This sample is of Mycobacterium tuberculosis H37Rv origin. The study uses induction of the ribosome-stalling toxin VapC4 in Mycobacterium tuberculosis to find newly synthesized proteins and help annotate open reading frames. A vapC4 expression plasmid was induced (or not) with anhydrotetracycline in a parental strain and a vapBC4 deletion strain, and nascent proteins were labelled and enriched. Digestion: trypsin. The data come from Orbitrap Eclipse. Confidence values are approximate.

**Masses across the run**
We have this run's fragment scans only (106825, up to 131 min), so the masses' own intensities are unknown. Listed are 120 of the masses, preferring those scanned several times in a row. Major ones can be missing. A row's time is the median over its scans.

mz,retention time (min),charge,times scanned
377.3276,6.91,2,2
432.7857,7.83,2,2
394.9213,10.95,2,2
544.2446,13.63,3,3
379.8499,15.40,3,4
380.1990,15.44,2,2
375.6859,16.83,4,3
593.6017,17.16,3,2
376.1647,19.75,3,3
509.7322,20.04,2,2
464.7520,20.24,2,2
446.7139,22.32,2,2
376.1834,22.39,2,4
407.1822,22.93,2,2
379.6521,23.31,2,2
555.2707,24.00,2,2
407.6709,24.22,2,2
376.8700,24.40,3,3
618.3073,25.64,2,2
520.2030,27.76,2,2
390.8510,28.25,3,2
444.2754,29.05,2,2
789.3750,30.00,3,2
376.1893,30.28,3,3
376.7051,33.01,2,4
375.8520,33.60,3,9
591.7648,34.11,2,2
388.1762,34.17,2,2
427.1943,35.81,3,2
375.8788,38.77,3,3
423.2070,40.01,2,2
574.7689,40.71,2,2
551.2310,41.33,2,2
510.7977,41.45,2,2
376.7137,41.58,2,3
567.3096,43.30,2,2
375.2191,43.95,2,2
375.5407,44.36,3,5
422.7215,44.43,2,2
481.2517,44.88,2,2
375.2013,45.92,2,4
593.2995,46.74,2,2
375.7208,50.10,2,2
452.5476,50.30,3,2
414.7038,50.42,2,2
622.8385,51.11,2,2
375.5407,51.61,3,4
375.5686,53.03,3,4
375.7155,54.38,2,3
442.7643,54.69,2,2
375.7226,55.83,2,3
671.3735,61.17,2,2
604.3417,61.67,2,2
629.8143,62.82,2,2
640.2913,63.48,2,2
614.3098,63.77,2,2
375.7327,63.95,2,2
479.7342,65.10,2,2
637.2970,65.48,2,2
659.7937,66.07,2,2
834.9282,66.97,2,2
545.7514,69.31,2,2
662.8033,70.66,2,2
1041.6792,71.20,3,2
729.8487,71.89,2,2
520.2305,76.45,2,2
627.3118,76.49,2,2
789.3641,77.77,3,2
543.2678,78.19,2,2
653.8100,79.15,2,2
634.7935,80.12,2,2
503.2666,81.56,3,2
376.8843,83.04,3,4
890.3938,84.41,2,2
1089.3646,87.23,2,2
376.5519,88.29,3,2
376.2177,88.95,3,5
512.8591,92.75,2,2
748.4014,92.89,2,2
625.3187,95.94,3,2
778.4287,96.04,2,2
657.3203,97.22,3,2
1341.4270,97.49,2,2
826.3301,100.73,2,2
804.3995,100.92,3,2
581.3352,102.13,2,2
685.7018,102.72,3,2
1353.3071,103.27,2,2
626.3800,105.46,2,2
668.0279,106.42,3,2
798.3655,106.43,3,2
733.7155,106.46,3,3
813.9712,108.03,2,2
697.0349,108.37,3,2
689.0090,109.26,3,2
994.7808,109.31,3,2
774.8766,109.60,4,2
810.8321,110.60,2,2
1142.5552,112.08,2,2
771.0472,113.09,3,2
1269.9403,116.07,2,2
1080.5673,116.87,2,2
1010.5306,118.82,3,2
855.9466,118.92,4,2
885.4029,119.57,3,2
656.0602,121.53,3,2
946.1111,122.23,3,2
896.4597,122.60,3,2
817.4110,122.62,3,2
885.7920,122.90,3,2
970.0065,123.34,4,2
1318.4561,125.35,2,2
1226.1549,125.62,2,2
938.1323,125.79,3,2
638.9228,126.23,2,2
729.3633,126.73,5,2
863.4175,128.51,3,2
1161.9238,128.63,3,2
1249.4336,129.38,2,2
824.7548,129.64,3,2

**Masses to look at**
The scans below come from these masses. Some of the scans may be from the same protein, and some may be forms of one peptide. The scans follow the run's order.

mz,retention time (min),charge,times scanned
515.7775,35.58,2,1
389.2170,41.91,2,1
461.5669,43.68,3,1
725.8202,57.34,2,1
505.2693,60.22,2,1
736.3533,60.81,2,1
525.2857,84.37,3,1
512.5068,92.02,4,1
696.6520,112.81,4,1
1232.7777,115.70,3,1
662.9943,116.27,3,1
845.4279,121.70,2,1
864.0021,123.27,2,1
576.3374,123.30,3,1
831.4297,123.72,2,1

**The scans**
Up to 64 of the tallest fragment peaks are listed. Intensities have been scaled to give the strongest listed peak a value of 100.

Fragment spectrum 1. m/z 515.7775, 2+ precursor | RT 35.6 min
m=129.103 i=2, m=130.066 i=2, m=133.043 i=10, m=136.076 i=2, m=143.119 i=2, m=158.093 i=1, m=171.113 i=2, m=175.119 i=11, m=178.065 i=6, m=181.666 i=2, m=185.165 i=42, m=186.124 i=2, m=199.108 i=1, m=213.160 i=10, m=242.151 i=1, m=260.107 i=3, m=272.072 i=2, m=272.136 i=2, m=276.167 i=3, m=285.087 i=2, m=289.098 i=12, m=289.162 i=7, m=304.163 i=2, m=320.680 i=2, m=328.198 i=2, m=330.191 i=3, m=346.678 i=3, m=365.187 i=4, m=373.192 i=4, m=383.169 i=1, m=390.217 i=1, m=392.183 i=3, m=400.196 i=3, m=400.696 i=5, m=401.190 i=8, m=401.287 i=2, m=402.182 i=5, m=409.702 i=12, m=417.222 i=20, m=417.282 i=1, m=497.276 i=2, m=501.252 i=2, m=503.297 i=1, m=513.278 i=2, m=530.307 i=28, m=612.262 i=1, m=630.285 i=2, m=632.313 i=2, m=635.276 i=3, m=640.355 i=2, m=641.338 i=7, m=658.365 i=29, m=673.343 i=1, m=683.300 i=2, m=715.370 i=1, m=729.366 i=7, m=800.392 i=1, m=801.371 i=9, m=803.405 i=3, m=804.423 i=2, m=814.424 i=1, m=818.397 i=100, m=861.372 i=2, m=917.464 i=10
Labelled peaks: 175.119 is y1+; 289.162 is y2+; 417.222 is y3+; 530.307 is y4+; 658.365 is y5+; 818.397 is y6+; 409.702 is y6++; 917.464 is y7+; 213.160 is b2+; 373.192 is b3+; 501.252 is b4+; 158.093 is y1-NH3+; 272.136 is y2-NH3+; 400.196 is y3-NH3+; 513.278 is y4-NH3+; 641.338 is y5-NH3+; 801.371 is y6-NH3+; 401.190 is y6-NH3++; 185.165 is a2+; 242.151 is internal-QI; 260.107 is internal-VC(cam); 289.098 is internal-C(cam)Q; 402.182 is internal-C(cam)QI; 133.043 is immonium C(cam)
Candidates:
1) LVC(cam)QIQNR: 99%
From: Nitronate monooxygenase (Rv0021c, P71591)
Apparently also in the isolation window: GGSHLC(cam)APEYC(cam)HR, charge 3, m/z 515.22; its peaks: 612.262 is b6+; 635.276 is y4+; 683.300 is b7+; 861.372 is y6+

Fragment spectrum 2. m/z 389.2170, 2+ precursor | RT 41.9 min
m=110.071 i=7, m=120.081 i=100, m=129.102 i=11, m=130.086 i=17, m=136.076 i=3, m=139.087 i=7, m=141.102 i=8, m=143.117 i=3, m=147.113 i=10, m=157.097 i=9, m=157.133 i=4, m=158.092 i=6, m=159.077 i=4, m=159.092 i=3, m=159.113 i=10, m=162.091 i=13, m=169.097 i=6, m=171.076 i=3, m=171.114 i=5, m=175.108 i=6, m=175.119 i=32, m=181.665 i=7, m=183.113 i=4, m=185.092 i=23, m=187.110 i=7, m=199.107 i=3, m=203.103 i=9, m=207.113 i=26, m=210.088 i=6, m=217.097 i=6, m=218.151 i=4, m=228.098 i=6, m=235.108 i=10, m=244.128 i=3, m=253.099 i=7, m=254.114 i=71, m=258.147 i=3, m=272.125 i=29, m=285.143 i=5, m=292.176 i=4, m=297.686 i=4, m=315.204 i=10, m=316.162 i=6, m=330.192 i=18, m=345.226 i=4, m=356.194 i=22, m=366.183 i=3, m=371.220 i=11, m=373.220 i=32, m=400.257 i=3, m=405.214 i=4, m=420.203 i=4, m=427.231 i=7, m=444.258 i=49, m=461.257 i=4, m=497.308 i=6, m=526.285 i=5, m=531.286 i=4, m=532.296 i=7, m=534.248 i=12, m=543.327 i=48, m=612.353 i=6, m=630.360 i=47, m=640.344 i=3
Labelled peaks: 175.119 is y1+; 373.220 is y3+; 444.258 is y4+; 543.327 is y5+; 630.360 is y6+; 235.108 is b2+; 405.214 is b4+; 158.092 is y1-NH3+; 356.194 is y3-NH3+; 427.231 is y4-NH3+; 612.353 is y6-H2O+; 217.097 is b2-H2O+; 207.113 is a2+; 141.102 is internal-AP-CO; 143.117 is internal-VA-CO; 159.113 is internal-SV-CO; 169.097 is internal-AP; 171.114 is internal-VA; 187.110 is internal-SV; 199.107 is internal-PT; 258.147 is internal-SVA; 120.081 is immonium F
Candidates:
1) FSVAPTR: 99%
From: 4,5:9,10-diseco-3-hydroxy-5,9,17-trioxoandrosta-1(10),2-diene-4-oate hydrolase (hsaD, P9WNH5)

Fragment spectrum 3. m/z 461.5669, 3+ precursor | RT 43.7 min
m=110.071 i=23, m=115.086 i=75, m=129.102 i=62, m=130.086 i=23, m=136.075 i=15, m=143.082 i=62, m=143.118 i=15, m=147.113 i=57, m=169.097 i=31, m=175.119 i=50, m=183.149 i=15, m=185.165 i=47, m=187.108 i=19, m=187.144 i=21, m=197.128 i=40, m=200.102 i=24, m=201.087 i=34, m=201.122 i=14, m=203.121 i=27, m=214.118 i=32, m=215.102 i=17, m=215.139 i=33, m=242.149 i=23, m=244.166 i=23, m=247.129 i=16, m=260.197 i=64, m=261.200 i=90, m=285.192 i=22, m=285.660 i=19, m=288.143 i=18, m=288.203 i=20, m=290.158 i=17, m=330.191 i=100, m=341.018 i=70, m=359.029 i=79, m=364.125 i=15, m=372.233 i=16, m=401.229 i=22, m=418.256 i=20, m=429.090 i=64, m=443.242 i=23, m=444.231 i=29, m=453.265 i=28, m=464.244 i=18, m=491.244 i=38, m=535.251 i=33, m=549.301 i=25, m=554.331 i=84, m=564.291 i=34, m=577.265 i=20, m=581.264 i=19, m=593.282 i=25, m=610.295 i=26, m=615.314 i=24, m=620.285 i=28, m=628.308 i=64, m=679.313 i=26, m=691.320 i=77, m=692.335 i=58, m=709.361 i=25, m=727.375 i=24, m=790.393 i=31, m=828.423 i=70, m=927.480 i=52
Labelled peaks: 175.119 is y1+; 620.285 is y5+; 691.320 is y6+; 790.393 is y7+; 577.265 is y10-NH3++; 185.165 is a2+; 110.071 is immonium H
Candidates:
1) VLQDHVAAMENR: 90%
From: Probable second part of macrolide-transport ATP-binding protein ABC transporter (Rv1667c, O53915)
Apparently also in the isolation window: AAAAGLVTVHGDATK, charge 3, m/z 461.25; its peaks: 143.082 is b2+; 147.113 is y1+; 214.118 is b3+; 491.244 is y5+; 554.331 is b7+; 628.308 is y6+; 727.375 is y7+; 828.423 is y8+

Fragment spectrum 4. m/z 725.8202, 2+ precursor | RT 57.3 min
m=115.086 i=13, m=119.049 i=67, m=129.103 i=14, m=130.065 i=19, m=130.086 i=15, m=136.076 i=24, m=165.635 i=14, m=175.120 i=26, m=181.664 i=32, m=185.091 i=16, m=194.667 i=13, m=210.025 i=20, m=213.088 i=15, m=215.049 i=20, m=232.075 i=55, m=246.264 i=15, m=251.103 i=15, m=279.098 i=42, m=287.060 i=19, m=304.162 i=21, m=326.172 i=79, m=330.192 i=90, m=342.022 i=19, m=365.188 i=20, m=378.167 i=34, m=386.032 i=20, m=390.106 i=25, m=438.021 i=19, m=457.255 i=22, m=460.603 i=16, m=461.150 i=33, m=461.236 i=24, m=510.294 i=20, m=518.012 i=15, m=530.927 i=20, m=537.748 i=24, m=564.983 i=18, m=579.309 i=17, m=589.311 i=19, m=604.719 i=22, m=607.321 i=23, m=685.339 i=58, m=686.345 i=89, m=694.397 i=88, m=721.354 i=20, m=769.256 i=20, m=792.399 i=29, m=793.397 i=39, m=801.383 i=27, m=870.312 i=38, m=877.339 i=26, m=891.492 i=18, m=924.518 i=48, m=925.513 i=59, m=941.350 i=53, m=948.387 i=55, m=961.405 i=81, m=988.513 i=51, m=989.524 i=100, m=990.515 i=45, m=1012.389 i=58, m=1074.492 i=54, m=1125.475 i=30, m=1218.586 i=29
Labelled peaks: 175.120 is y1+; 769.256 is y6+; 870.312 is y7+; 941.350 is y8+; 1012.389 is y9+; 1125.475 is y10+; 213.088 is b2+; 326.172 is b3+; 510.294 is b5+; 948.387 is y9-CH4SO+; 185.091 is a2+
Candidates:
1) DPLLAATGDDM(ox)C(cam)R: 99%
From: Nitronate monooxygenase (Rv0021c, P71591)
Apparently also in the isolation window: AC(cam)NDPVADQLM(ox)AK, charge 2, m/z 724.83; its peaks: 232.075 is b2+; 365.188 is y3+; 461.150 is b4+; 721.354 is y6+; 792.399 is y7+; 988.513 is y9+

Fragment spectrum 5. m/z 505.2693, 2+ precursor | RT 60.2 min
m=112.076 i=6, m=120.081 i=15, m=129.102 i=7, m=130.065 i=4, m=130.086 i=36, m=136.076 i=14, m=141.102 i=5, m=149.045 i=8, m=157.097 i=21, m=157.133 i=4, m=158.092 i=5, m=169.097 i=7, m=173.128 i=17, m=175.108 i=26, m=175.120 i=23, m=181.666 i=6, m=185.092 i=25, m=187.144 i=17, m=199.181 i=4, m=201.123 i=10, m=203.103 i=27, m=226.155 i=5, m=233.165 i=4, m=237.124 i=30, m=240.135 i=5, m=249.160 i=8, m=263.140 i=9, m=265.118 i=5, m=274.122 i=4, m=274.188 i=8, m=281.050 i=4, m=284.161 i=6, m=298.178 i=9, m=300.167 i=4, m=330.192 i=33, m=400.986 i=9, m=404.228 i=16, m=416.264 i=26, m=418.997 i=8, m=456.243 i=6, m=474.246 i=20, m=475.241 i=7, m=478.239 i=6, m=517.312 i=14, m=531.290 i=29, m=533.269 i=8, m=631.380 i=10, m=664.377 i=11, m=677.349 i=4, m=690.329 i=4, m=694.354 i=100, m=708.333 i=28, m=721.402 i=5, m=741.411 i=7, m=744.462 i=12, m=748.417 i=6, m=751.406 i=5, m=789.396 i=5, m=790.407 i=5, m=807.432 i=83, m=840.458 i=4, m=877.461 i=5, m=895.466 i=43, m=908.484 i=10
Labelled peaks: 175.120 is y1+; 416.264 is y3+; 531.290 is y4+; 694.354 is y5+; 807.432 is y6+; 404.228 is y6++; 908.484 is y7+; 203.103 is b2+; 158.092 is y1-NH3+; 790.407 is y6-NH3+; 185.092 is b2-H2O+; 298.178 is b3-H2O+; 175.108 is a2+; 136.076 is immonium Y
Candidates:
1) TTIYDQLR: 99%
From: Nitronate monooxygenase (Rv0021c, P71591)

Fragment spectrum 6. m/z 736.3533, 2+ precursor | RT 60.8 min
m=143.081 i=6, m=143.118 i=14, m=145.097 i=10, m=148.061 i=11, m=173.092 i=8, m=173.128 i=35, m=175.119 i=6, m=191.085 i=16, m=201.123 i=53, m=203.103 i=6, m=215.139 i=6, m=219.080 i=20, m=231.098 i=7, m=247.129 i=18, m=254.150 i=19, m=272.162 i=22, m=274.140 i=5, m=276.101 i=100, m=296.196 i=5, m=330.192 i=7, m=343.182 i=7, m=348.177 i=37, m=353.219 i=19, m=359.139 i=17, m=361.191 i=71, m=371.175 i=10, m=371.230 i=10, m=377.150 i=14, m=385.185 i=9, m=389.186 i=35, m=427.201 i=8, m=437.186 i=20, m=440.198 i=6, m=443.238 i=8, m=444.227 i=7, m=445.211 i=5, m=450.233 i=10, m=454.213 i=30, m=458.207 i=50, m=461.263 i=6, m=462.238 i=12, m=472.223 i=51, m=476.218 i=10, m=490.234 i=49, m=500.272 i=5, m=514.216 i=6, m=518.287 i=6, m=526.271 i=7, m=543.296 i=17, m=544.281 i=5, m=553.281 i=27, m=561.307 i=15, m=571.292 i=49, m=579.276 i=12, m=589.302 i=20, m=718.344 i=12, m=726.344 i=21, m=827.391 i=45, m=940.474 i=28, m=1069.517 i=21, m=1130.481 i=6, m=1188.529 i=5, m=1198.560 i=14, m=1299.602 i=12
Labelled peaks: 175.119 is y1+; 450.233 is y4+; 579.276 is y5+; 726.344 is y6+; 827.391 is y7+; 940.474 is y8+; 1069.517 is y9+; 1198.560 is y10+; 1299.602 is y11+; 173.092 is b2+; 274.140 is b3+; 514.216 is b5-H2O+; 145.097 is a2+
Candidates:
1) TATEELTFESTSR: 99%
From: 4,5:9,10-diseco-3-hydroxy-5,9,17-trioxoandrosta-1(10),2-diene-4-oate hydrolase (hsaD, P9WNH5)

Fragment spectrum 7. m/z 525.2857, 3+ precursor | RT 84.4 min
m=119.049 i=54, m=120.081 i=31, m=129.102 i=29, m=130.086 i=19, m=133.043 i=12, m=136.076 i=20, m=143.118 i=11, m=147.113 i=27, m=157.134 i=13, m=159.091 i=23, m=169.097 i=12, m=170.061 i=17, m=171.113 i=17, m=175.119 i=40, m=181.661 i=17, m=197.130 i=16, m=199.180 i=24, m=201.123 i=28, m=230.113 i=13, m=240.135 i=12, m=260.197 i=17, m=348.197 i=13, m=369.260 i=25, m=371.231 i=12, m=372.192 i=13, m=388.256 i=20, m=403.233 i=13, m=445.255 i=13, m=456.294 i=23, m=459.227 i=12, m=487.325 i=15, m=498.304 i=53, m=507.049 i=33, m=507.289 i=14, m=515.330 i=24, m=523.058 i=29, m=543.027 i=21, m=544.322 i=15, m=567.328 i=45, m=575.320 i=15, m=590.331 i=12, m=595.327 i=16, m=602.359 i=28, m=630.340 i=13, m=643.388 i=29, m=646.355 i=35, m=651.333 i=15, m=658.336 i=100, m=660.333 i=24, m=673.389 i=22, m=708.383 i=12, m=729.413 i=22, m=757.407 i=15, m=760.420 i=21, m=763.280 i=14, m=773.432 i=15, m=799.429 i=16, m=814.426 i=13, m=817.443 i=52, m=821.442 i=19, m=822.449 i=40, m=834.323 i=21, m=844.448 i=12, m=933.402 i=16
Labelled peaks: 147.113 is y1+; 260.197 is y2+; 388.256 is y3+; 487.325 is y4+; 673.389 is y6+; 760.420 is y7+; 817.443 is y8+; 369.260 is b3+; 498.304 is b4+; 658.336 is b5+; 757.407 is b6+; 814.426 is b7+; 129.102 is y1-H2O+; 130.086 is y1-NH3+; 371.231 is y3-NH3+; 799.429 is y8-H2O+; 630.340 is a5+; 729.413 is a6+; 133.043 is immonium C(cam)
Candidates:
1) RLVEC(cam)VGSADVQLK: 99%
From: Monoacylglycerol lipase (Rv0183, O07427)

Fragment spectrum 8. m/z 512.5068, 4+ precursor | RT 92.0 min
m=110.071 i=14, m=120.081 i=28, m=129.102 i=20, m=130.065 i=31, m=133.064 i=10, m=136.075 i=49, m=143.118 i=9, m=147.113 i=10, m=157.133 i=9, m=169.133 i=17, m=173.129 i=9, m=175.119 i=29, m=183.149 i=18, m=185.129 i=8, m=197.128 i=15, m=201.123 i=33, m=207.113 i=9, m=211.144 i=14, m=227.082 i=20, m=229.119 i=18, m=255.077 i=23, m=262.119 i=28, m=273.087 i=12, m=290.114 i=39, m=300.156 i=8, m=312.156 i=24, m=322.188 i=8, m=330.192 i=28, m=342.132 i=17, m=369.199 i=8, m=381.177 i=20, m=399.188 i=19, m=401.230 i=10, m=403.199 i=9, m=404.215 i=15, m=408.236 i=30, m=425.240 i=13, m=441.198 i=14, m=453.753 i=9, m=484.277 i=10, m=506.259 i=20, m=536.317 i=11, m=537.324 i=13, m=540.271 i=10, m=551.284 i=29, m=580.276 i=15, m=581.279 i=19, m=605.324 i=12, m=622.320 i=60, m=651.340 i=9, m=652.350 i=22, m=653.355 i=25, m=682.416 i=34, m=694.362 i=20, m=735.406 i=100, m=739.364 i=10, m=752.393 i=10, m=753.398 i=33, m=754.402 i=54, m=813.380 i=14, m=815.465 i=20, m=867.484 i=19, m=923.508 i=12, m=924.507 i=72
Labelled peaks: 175.119 is y1+; 369.199 is y3+; 506.259 is y4+; 605.324 is y5+; 815.465 is y7+; 408.236 is y7++; 342.132 is b3+; 441.198 is b4+; 540.271 is b5+; 739.364 is b7+; 110.071 is immonium H; 136.075 is immonium Y
Candidates:
1) DPEVVQAYNTDPLVHHGR: 99%
From: Monoacylglycerol lipase (Rv0183, O07427)

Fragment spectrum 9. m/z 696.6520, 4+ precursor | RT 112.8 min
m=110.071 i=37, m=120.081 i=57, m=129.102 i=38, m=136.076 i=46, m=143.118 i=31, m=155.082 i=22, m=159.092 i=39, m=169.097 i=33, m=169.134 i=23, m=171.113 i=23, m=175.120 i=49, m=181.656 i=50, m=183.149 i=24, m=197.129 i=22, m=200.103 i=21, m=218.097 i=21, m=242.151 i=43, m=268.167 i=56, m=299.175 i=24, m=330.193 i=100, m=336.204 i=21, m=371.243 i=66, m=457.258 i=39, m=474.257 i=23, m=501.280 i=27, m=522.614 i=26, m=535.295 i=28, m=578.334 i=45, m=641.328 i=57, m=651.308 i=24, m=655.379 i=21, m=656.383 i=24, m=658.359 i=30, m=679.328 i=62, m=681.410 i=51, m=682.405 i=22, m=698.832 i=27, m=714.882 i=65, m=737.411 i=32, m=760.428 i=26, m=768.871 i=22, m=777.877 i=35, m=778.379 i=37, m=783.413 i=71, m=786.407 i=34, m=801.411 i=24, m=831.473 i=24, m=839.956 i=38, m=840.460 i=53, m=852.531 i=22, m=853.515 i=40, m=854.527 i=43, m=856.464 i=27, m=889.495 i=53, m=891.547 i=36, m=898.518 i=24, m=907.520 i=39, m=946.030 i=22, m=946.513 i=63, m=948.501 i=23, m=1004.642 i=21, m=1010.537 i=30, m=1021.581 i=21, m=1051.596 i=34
Labelled peaks: 175.120 is y1+; 658.359 is y6+; 578.334 is y10++; 714.882 is y13++; 783.413 is y14++; 522.614 is y14+++; 839.956 is y15++; 889.495 is y16++; 946.030 is y17++; 681.410 is b7+; 891.547 is b9+; 1004.642 is b10+; 641.328 is y6-NH3+; 110.071 is immonium H; 840.460 is y15++ iso1
Candidates:
1) RAPALTAPLLVLHGTDDRLIPIEGSR with an M+2 precursor: 90%
From: Monoacylglycerol lipase (Rv0183, O07427)

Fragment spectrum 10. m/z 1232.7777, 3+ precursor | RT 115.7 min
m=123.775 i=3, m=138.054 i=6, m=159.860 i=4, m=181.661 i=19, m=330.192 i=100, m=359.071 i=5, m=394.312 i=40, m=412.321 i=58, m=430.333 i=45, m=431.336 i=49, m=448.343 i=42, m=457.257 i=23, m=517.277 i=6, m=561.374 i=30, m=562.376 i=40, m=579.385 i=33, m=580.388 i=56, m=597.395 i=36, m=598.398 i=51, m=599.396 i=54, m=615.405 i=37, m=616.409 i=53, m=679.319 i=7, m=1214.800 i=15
Labelled peaks: none
Candidates: no confident match

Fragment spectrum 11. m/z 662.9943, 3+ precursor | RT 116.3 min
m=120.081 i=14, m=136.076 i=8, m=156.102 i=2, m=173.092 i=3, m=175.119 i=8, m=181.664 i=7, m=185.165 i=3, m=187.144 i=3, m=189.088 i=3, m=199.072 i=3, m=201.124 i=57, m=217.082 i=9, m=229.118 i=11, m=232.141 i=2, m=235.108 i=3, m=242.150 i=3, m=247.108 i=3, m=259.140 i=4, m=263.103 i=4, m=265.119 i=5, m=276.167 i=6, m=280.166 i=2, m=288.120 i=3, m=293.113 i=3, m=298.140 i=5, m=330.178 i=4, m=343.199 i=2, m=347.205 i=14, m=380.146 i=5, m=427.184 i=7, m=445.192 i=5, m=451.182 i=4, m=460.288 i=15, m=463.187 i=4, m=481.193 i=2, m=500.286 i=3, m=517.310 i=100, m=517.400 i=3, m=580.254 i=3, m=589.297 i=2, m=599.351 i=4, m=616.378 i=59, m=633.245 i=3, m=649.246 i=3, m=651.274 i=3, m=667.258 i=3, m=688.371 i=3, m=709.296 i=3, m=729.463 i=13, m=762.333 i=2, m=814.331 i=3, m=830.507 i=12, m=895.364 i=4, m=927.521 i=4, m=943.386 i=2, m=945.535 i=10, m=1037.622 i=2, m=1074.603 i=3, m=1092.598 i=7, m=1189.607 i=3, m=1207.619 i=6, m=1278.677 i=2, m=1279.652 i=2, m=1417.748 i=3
Labelled peaks: 175.119 is y1+; 276.167 is y2+; 347.205 is y3+; 460.288 is y4+; 517.310 is y5+; 616.378 is y6+; 729.463 is y7+; 830.507 is y8+; 945.535 is y9+; 1092.598 is y10+; 1207.619 is y11+; 1278.677 is y12+; 229.118 is b2+; 445.192 is b4+; 709.296 is b6+; 895.364 is b8+; 259.140 is y2-NH3+; 330.178 is y3-NH3+; 500.286 is y5-NH3+; 599.351 is y6-NH3+; 927.521 is y9-H2O+; 1074.603 is y10-H2O+; 1189.607 is y11-H2O+; 298.140 is b3-H2O+; 427.184 is b4-H2O+; 762.333 is b7-H2O+; 201.124 is a2+; 173.092 is internal-TA; 189.088 is internal-SE-CO; 199.072 is internal-SE-H2O; 217.082 is internal-SE; 235.108 is internal-DF-CO; 242.150 is internal-GIA; 247.108 is internal-YT-H2O; 263.103 is internal-DF; 265.119 is internal-YT; 288.120 is internal-TAD; 293.113 is internal-EY; 343.199 is internal-GIAT; 380.146 is internal-SEY; 451.182 is internal-YTAD; 481.193 is internal-SEYT; 120.081 is immonium F; 136.076 is immonium Y
Candidates:
1) DISEYTADFDTLVGIATR: 99%
From: Monoacylglycerol lipase (Rv0183, O07427)

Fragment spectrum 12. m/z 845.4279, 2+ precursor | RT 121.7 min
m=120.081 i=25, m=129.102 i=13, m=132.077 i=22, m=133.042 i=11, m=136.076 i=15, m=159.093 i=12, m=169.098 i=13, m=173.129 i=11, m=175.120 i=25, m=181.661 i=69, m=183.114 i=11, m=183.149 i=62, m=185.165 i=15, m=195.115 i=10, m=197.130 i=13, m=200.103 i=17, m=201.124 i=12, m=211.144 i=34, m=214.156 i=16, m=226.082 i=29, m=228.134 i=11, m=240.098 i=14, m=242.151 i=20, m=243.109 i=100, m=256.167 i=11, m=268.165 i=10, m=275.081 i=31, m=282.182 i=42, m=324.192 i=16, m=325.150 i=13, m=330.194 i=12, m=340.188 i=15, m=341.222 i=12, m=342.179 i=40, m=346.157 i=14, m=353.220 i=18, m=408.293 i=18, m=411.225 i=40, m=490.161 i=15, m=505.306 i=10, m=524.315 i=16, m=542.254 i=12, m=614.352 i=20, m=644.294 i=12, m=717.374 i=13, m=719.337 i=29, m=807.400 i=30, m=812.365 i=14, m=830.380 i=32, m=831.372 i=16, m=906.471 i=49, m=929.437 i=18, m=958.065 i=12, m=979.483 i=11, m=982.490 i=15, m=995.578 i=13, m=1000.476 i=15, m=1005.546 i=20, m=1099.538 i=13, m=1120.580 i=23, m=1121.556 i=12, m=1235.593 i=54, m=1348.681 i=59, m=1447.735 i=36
Labelled peaks: 175.120 is y1+; 807.400 is y6+; 906.471 is y7+; 1005.546 is y8+; 1120.580 is y9+; 1235.593 is y10+; 1348.681 is y11+; 1447.735 is y12+; 243.109 is b2+; 342.179 is b3+; 719.337 is y5-NH3+; 226.082 is b2-NH3+; 325.150 is b3-NH3+; 341.222 is internal-QVL; 159.093 is immonium W
Candidates:
1) NQVLDDVVAW(diox)LTER: 85%
From: Monoacylglycerol lipase (Rv0183, O07427)

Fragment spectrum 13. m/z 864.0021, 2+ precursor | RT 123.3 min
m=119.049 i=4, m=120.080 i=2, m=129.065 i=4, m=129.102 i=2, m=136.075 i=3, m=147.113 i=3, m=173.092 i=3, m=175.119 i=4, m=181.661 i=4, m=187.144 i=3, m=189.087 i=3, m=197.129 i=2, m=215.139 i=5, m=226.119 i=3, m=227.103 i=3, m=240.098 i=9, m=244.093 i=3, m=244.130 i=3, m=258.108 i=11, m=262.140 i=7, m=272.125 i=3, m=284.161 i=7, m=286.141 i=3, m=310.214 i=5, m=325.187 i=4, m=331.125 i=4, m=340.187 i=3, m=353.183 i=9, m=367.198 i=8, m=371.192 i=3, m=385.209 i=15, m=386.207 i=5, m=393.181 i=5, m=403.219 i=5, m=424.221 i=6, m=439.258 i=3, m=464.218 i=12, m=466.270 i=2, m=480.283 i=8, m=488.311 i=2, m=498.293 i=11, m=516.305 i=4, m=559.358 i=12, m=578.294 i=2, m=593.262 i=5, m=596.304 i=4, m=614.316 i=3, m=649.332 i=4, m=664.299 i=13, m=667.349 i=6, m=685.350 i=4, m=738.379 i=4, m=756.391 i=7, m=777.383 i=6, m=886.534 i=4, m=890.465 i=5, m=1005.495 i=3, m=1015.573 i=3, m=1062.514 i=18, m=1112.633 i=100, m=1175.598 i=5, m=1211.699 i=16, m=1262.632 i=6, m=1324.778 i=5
Labelled peaks: 175.119 is y1+; 559.358 is y5+; 886.534 is y8+; 1015.573 is y9+; 1112.633 is y10+; 1211.699 is y11+; 1324.778 is y12+; 189.087 is b2+; 403.219 is b4+; 516.305 is b5+; 284.161 is b3-H2O+; 385.209 is b4-H2O+; 498.293 is b5-H2O+; 488.311 is a5+; 173.092 is internal-TA; 187.144 is internal-TL-CO; 197.129 is internal-VP; 215.139 is internal-TL; 227.103 is internal-PE; 310.214 is internal-LVP; 340.187 is internal-PEI; 439.258 is internal-LVPE
Candidates:
1) STLTLVPEIVDLVTAR: 99%
From: Nitronate monooxygenase (Rv0021c, P71591)
Apparently also in the isolation window: EQIAATAAISAGDQSIGDLIAEAMDK, charge 3, m/z 863.76; its peaks: 147.113 is y1+; 258.108 is b2+; 262.140 is y2+; 371.192 is b3+; 393.181 is y3+; 464.218 is y4+; 593.262 is y5+; 614.316 is b6+; 664.299 is y6+; 685.350 is b7+; 756.391 is b8+; 777.383 is y7+; 890.465 is y8+; 1005.495 is y9+; 1062.514 is y10+; 1175.598 is y11+; 1262.632 is y12+

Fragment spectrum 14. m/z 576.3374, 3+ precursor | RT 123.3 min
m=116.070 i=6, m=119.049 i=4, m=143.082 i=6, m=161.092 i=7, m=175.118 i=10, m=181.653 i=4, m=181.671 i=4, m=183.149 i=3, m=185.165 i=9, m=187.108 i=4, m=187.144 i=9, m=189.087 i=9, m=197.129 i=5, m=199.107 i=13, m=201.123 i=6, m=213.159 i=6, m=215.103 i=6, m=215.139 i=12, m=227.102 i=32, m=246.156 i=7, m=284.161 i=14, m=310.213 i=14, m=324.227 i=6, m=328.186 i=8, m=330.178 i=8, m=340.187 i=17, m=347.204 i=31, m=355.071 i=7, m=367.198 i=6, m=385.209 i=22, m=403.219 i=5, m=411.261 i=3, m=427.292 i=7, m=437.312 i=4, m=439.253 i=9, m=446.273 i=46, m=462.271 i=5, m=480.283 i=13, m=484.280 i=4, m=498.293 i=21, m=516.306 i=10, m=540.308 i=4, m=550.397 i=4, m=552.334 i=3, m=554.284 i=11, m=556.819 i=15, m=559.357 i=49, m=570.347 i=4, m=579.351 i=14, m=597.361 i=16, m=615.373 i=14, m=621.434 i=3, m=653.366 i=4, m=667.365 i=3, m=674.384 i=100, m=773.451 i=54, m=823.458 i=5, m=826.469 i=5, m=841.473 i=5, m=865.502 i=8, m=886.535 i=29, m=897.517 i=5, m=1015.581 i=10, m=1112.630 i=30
Same neutral mass as scan 13, at another charge and at about the same time. Recurring here: scan 13's b2+, b4+, b5+, y1+, y5+, y8+, y9+ and y10+.
Labelled peaks: 175.118 is y1+; 246.156 is y2+; 347.204 is y3+; 446.273 is y4+; 559.357 is y5+; 674.384 is y6+; 773.451 is y7+; 886.535 is y8+; 1015.581 is y9+; 1112.630 is y10+; 556.819 is y10++; 189.087 is b2+; 403.219 is b4+; 516.306 is b5+; 615.373 is b6+; 841.473 is b8+; 330.178 is y3-NH3+; 284.161 is b3-H2O+; 385.209 is b4-H2O+; 498.293 is b5-H2O+; 597.361 is b6-H2O+; 823.458 is b8-H2O+; 161.092 is a2+; 185.165 is internal-LV-CO; 187.108 is internal-VD-CO; 187.144 is internal-TL-CO; 197.129 is internal-VP; 199.107 is internal-PE-CO; 201.123 is internal-VT; 213.159 is internal-LV; 215.103 is internal-VD; 215.139 is internal-TL; 227.102 is internal-PE; 310.213 is internal-LVP; 328.186 is internal-IVD; 340.187 is internal-PEI; 411.261 is internal-TLVP; 427.292 is internal-LTLV; 439.253 is internal-LVPE; 554.284 is internal-PEIVD; 667.365 is internal-PEIVDL
Candidates:
1) STLTLVPEIVDLVTAR: 99%
From: Nitronate monooxygenase (Rv0021c, P71591)

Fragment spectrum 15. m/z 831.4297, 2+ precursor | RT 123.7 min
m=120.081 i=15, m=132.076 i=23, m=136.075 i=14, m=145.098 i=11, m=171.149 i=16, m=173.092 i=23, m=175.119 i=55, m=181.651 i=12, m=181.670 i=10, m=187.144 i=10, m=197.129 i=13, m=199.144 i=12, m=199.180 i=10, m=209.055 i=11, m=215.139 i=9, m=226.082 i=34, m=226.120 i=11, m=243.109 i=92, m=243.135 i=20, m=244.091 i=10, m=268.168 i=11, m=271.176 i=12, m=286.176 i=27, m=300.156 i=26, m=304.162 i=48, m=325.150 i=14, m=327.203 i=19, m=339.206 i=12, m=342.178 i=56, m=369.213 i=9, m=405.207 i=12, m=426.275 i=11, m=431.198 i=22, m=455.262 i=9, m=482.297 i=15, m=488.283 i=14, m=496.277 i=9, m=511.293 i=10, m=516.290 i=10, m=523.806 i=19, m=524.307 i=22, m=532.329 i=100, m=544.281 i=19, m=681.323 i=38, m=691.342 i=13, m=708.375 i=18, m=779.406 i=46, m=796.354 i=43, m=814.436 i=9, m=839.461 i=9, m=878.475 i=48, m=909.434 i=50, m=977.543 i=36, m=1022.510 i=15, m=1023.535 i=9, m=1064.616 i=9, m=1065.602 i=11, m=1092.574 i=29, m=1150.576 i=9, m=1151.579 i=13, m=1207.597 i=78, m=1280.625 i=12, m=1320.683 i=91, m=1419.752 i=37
Compared with scan 12, the neutral mass is about 28.00 Da lighter. The peaks in common include scan 12's b2+, b3+ and y1+. Shifted by that mass: scan 12's y6+ to 779.406, y7+ to 878.475, y8+ to 977.543, y9+ to 1092.574, y10+ to 1207.597.
Labelled peaks: 175.119 is y1+; 304.162 is y2+; 405.207 is y3+; 708.375 is y5+; 779.406 is y6+; 878.475 is y7+; 977.543 is y8+; 1092.574 is y9+; 1207.597 is y10+; 1320.683 is y11+; 1419.752 is y12+; 243.109 is b2+; 342.178 is b3+; 455.262 is b4+; 691.342 is y5-NH3+; 226.082 is b2-NH3+; 325.150 is b3-NH3+; 171.149 is internal-VV-CO; 187.144 is internal-LT-CO; 197.129 is internal-LT-H2O; 199.144 is internal-VV; 215.139 is internal-LT
Candidates:
1) NQVLDDVVAW(kyn)LTER: 90%
From: Monoacylglycerol lipase (Rv0183, O07427)

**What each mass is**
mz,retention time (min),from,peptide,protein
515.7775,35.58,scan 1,LVC(cam)QIQNR,Nitronate monooxygenase (P71591)
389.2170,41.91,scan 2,FSVAPTR,hsaD
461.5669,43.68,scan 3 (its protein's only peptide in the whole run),VLQDHVAAMENR,Probable second part of macrolide-transport ATP-binding protein ABC transporter (O53915) (rests on one peptide)
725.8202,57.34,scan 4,DPLLAATGDDM(ox)C(cam)R,Nitronate monooxygenase (P71591)
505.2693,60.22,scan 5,TTIYDQLR,Nitronate monooxygenase (P71591)
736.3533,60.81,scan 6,TATEELTFESTSR,hsaD
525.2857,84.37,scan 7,RLVEC(cam)VGSADVQLK,Rv0183
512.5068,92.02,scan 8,DPEVVQAYNTDPLVHHGR,Rv0183
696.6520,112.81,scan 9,RAPALTAPLLVLHGTDDRLIPIEGSR with an M+2 precursor,Rv0183
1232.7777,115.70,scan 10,not assigned,-
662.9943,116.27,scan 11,DISEYTADFDTLVGIATR,Rv0183
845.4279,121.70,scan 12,NQVLDDVVAW(diox)LTER,Rv0183
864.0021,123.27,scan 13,STLTLVPEIVDLVTAR,Nitronate monooxygenase (P71591)
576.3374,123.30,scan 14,STLTLVPEIVDLVTAR,Nitronate monooxygenase (P71591)
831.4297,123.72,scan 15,NQVLDDVVAW(kyn)LTER,Rv0183

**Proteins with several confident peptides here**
- Scans 1, 4, 5, 13 and 14: 4 peptides of Nitronate monooxygenase (Rv0021c, P71591). These scans cover residues 113-120, 150-165 and 214-234 of its 322 residues.
- Scans 2 and 6: 2 peptides of 4,5:9,10-diseco-3-hydroxy-5,9,17-trioxoandrosta-1(10),2-diene-4-oate hydrolase (hsaD, P9WNH5). These scans cover residues 2-14 and 161-167 of its 291 residues.
- Scans 7, 8, 9, 11, 12 and 15: 5 peptides of Monoacylglycerol lipase (Rv0183, O07427). These scans cover residues 80-97, 174-191, 210-249 and 265-278 of its 279 residues.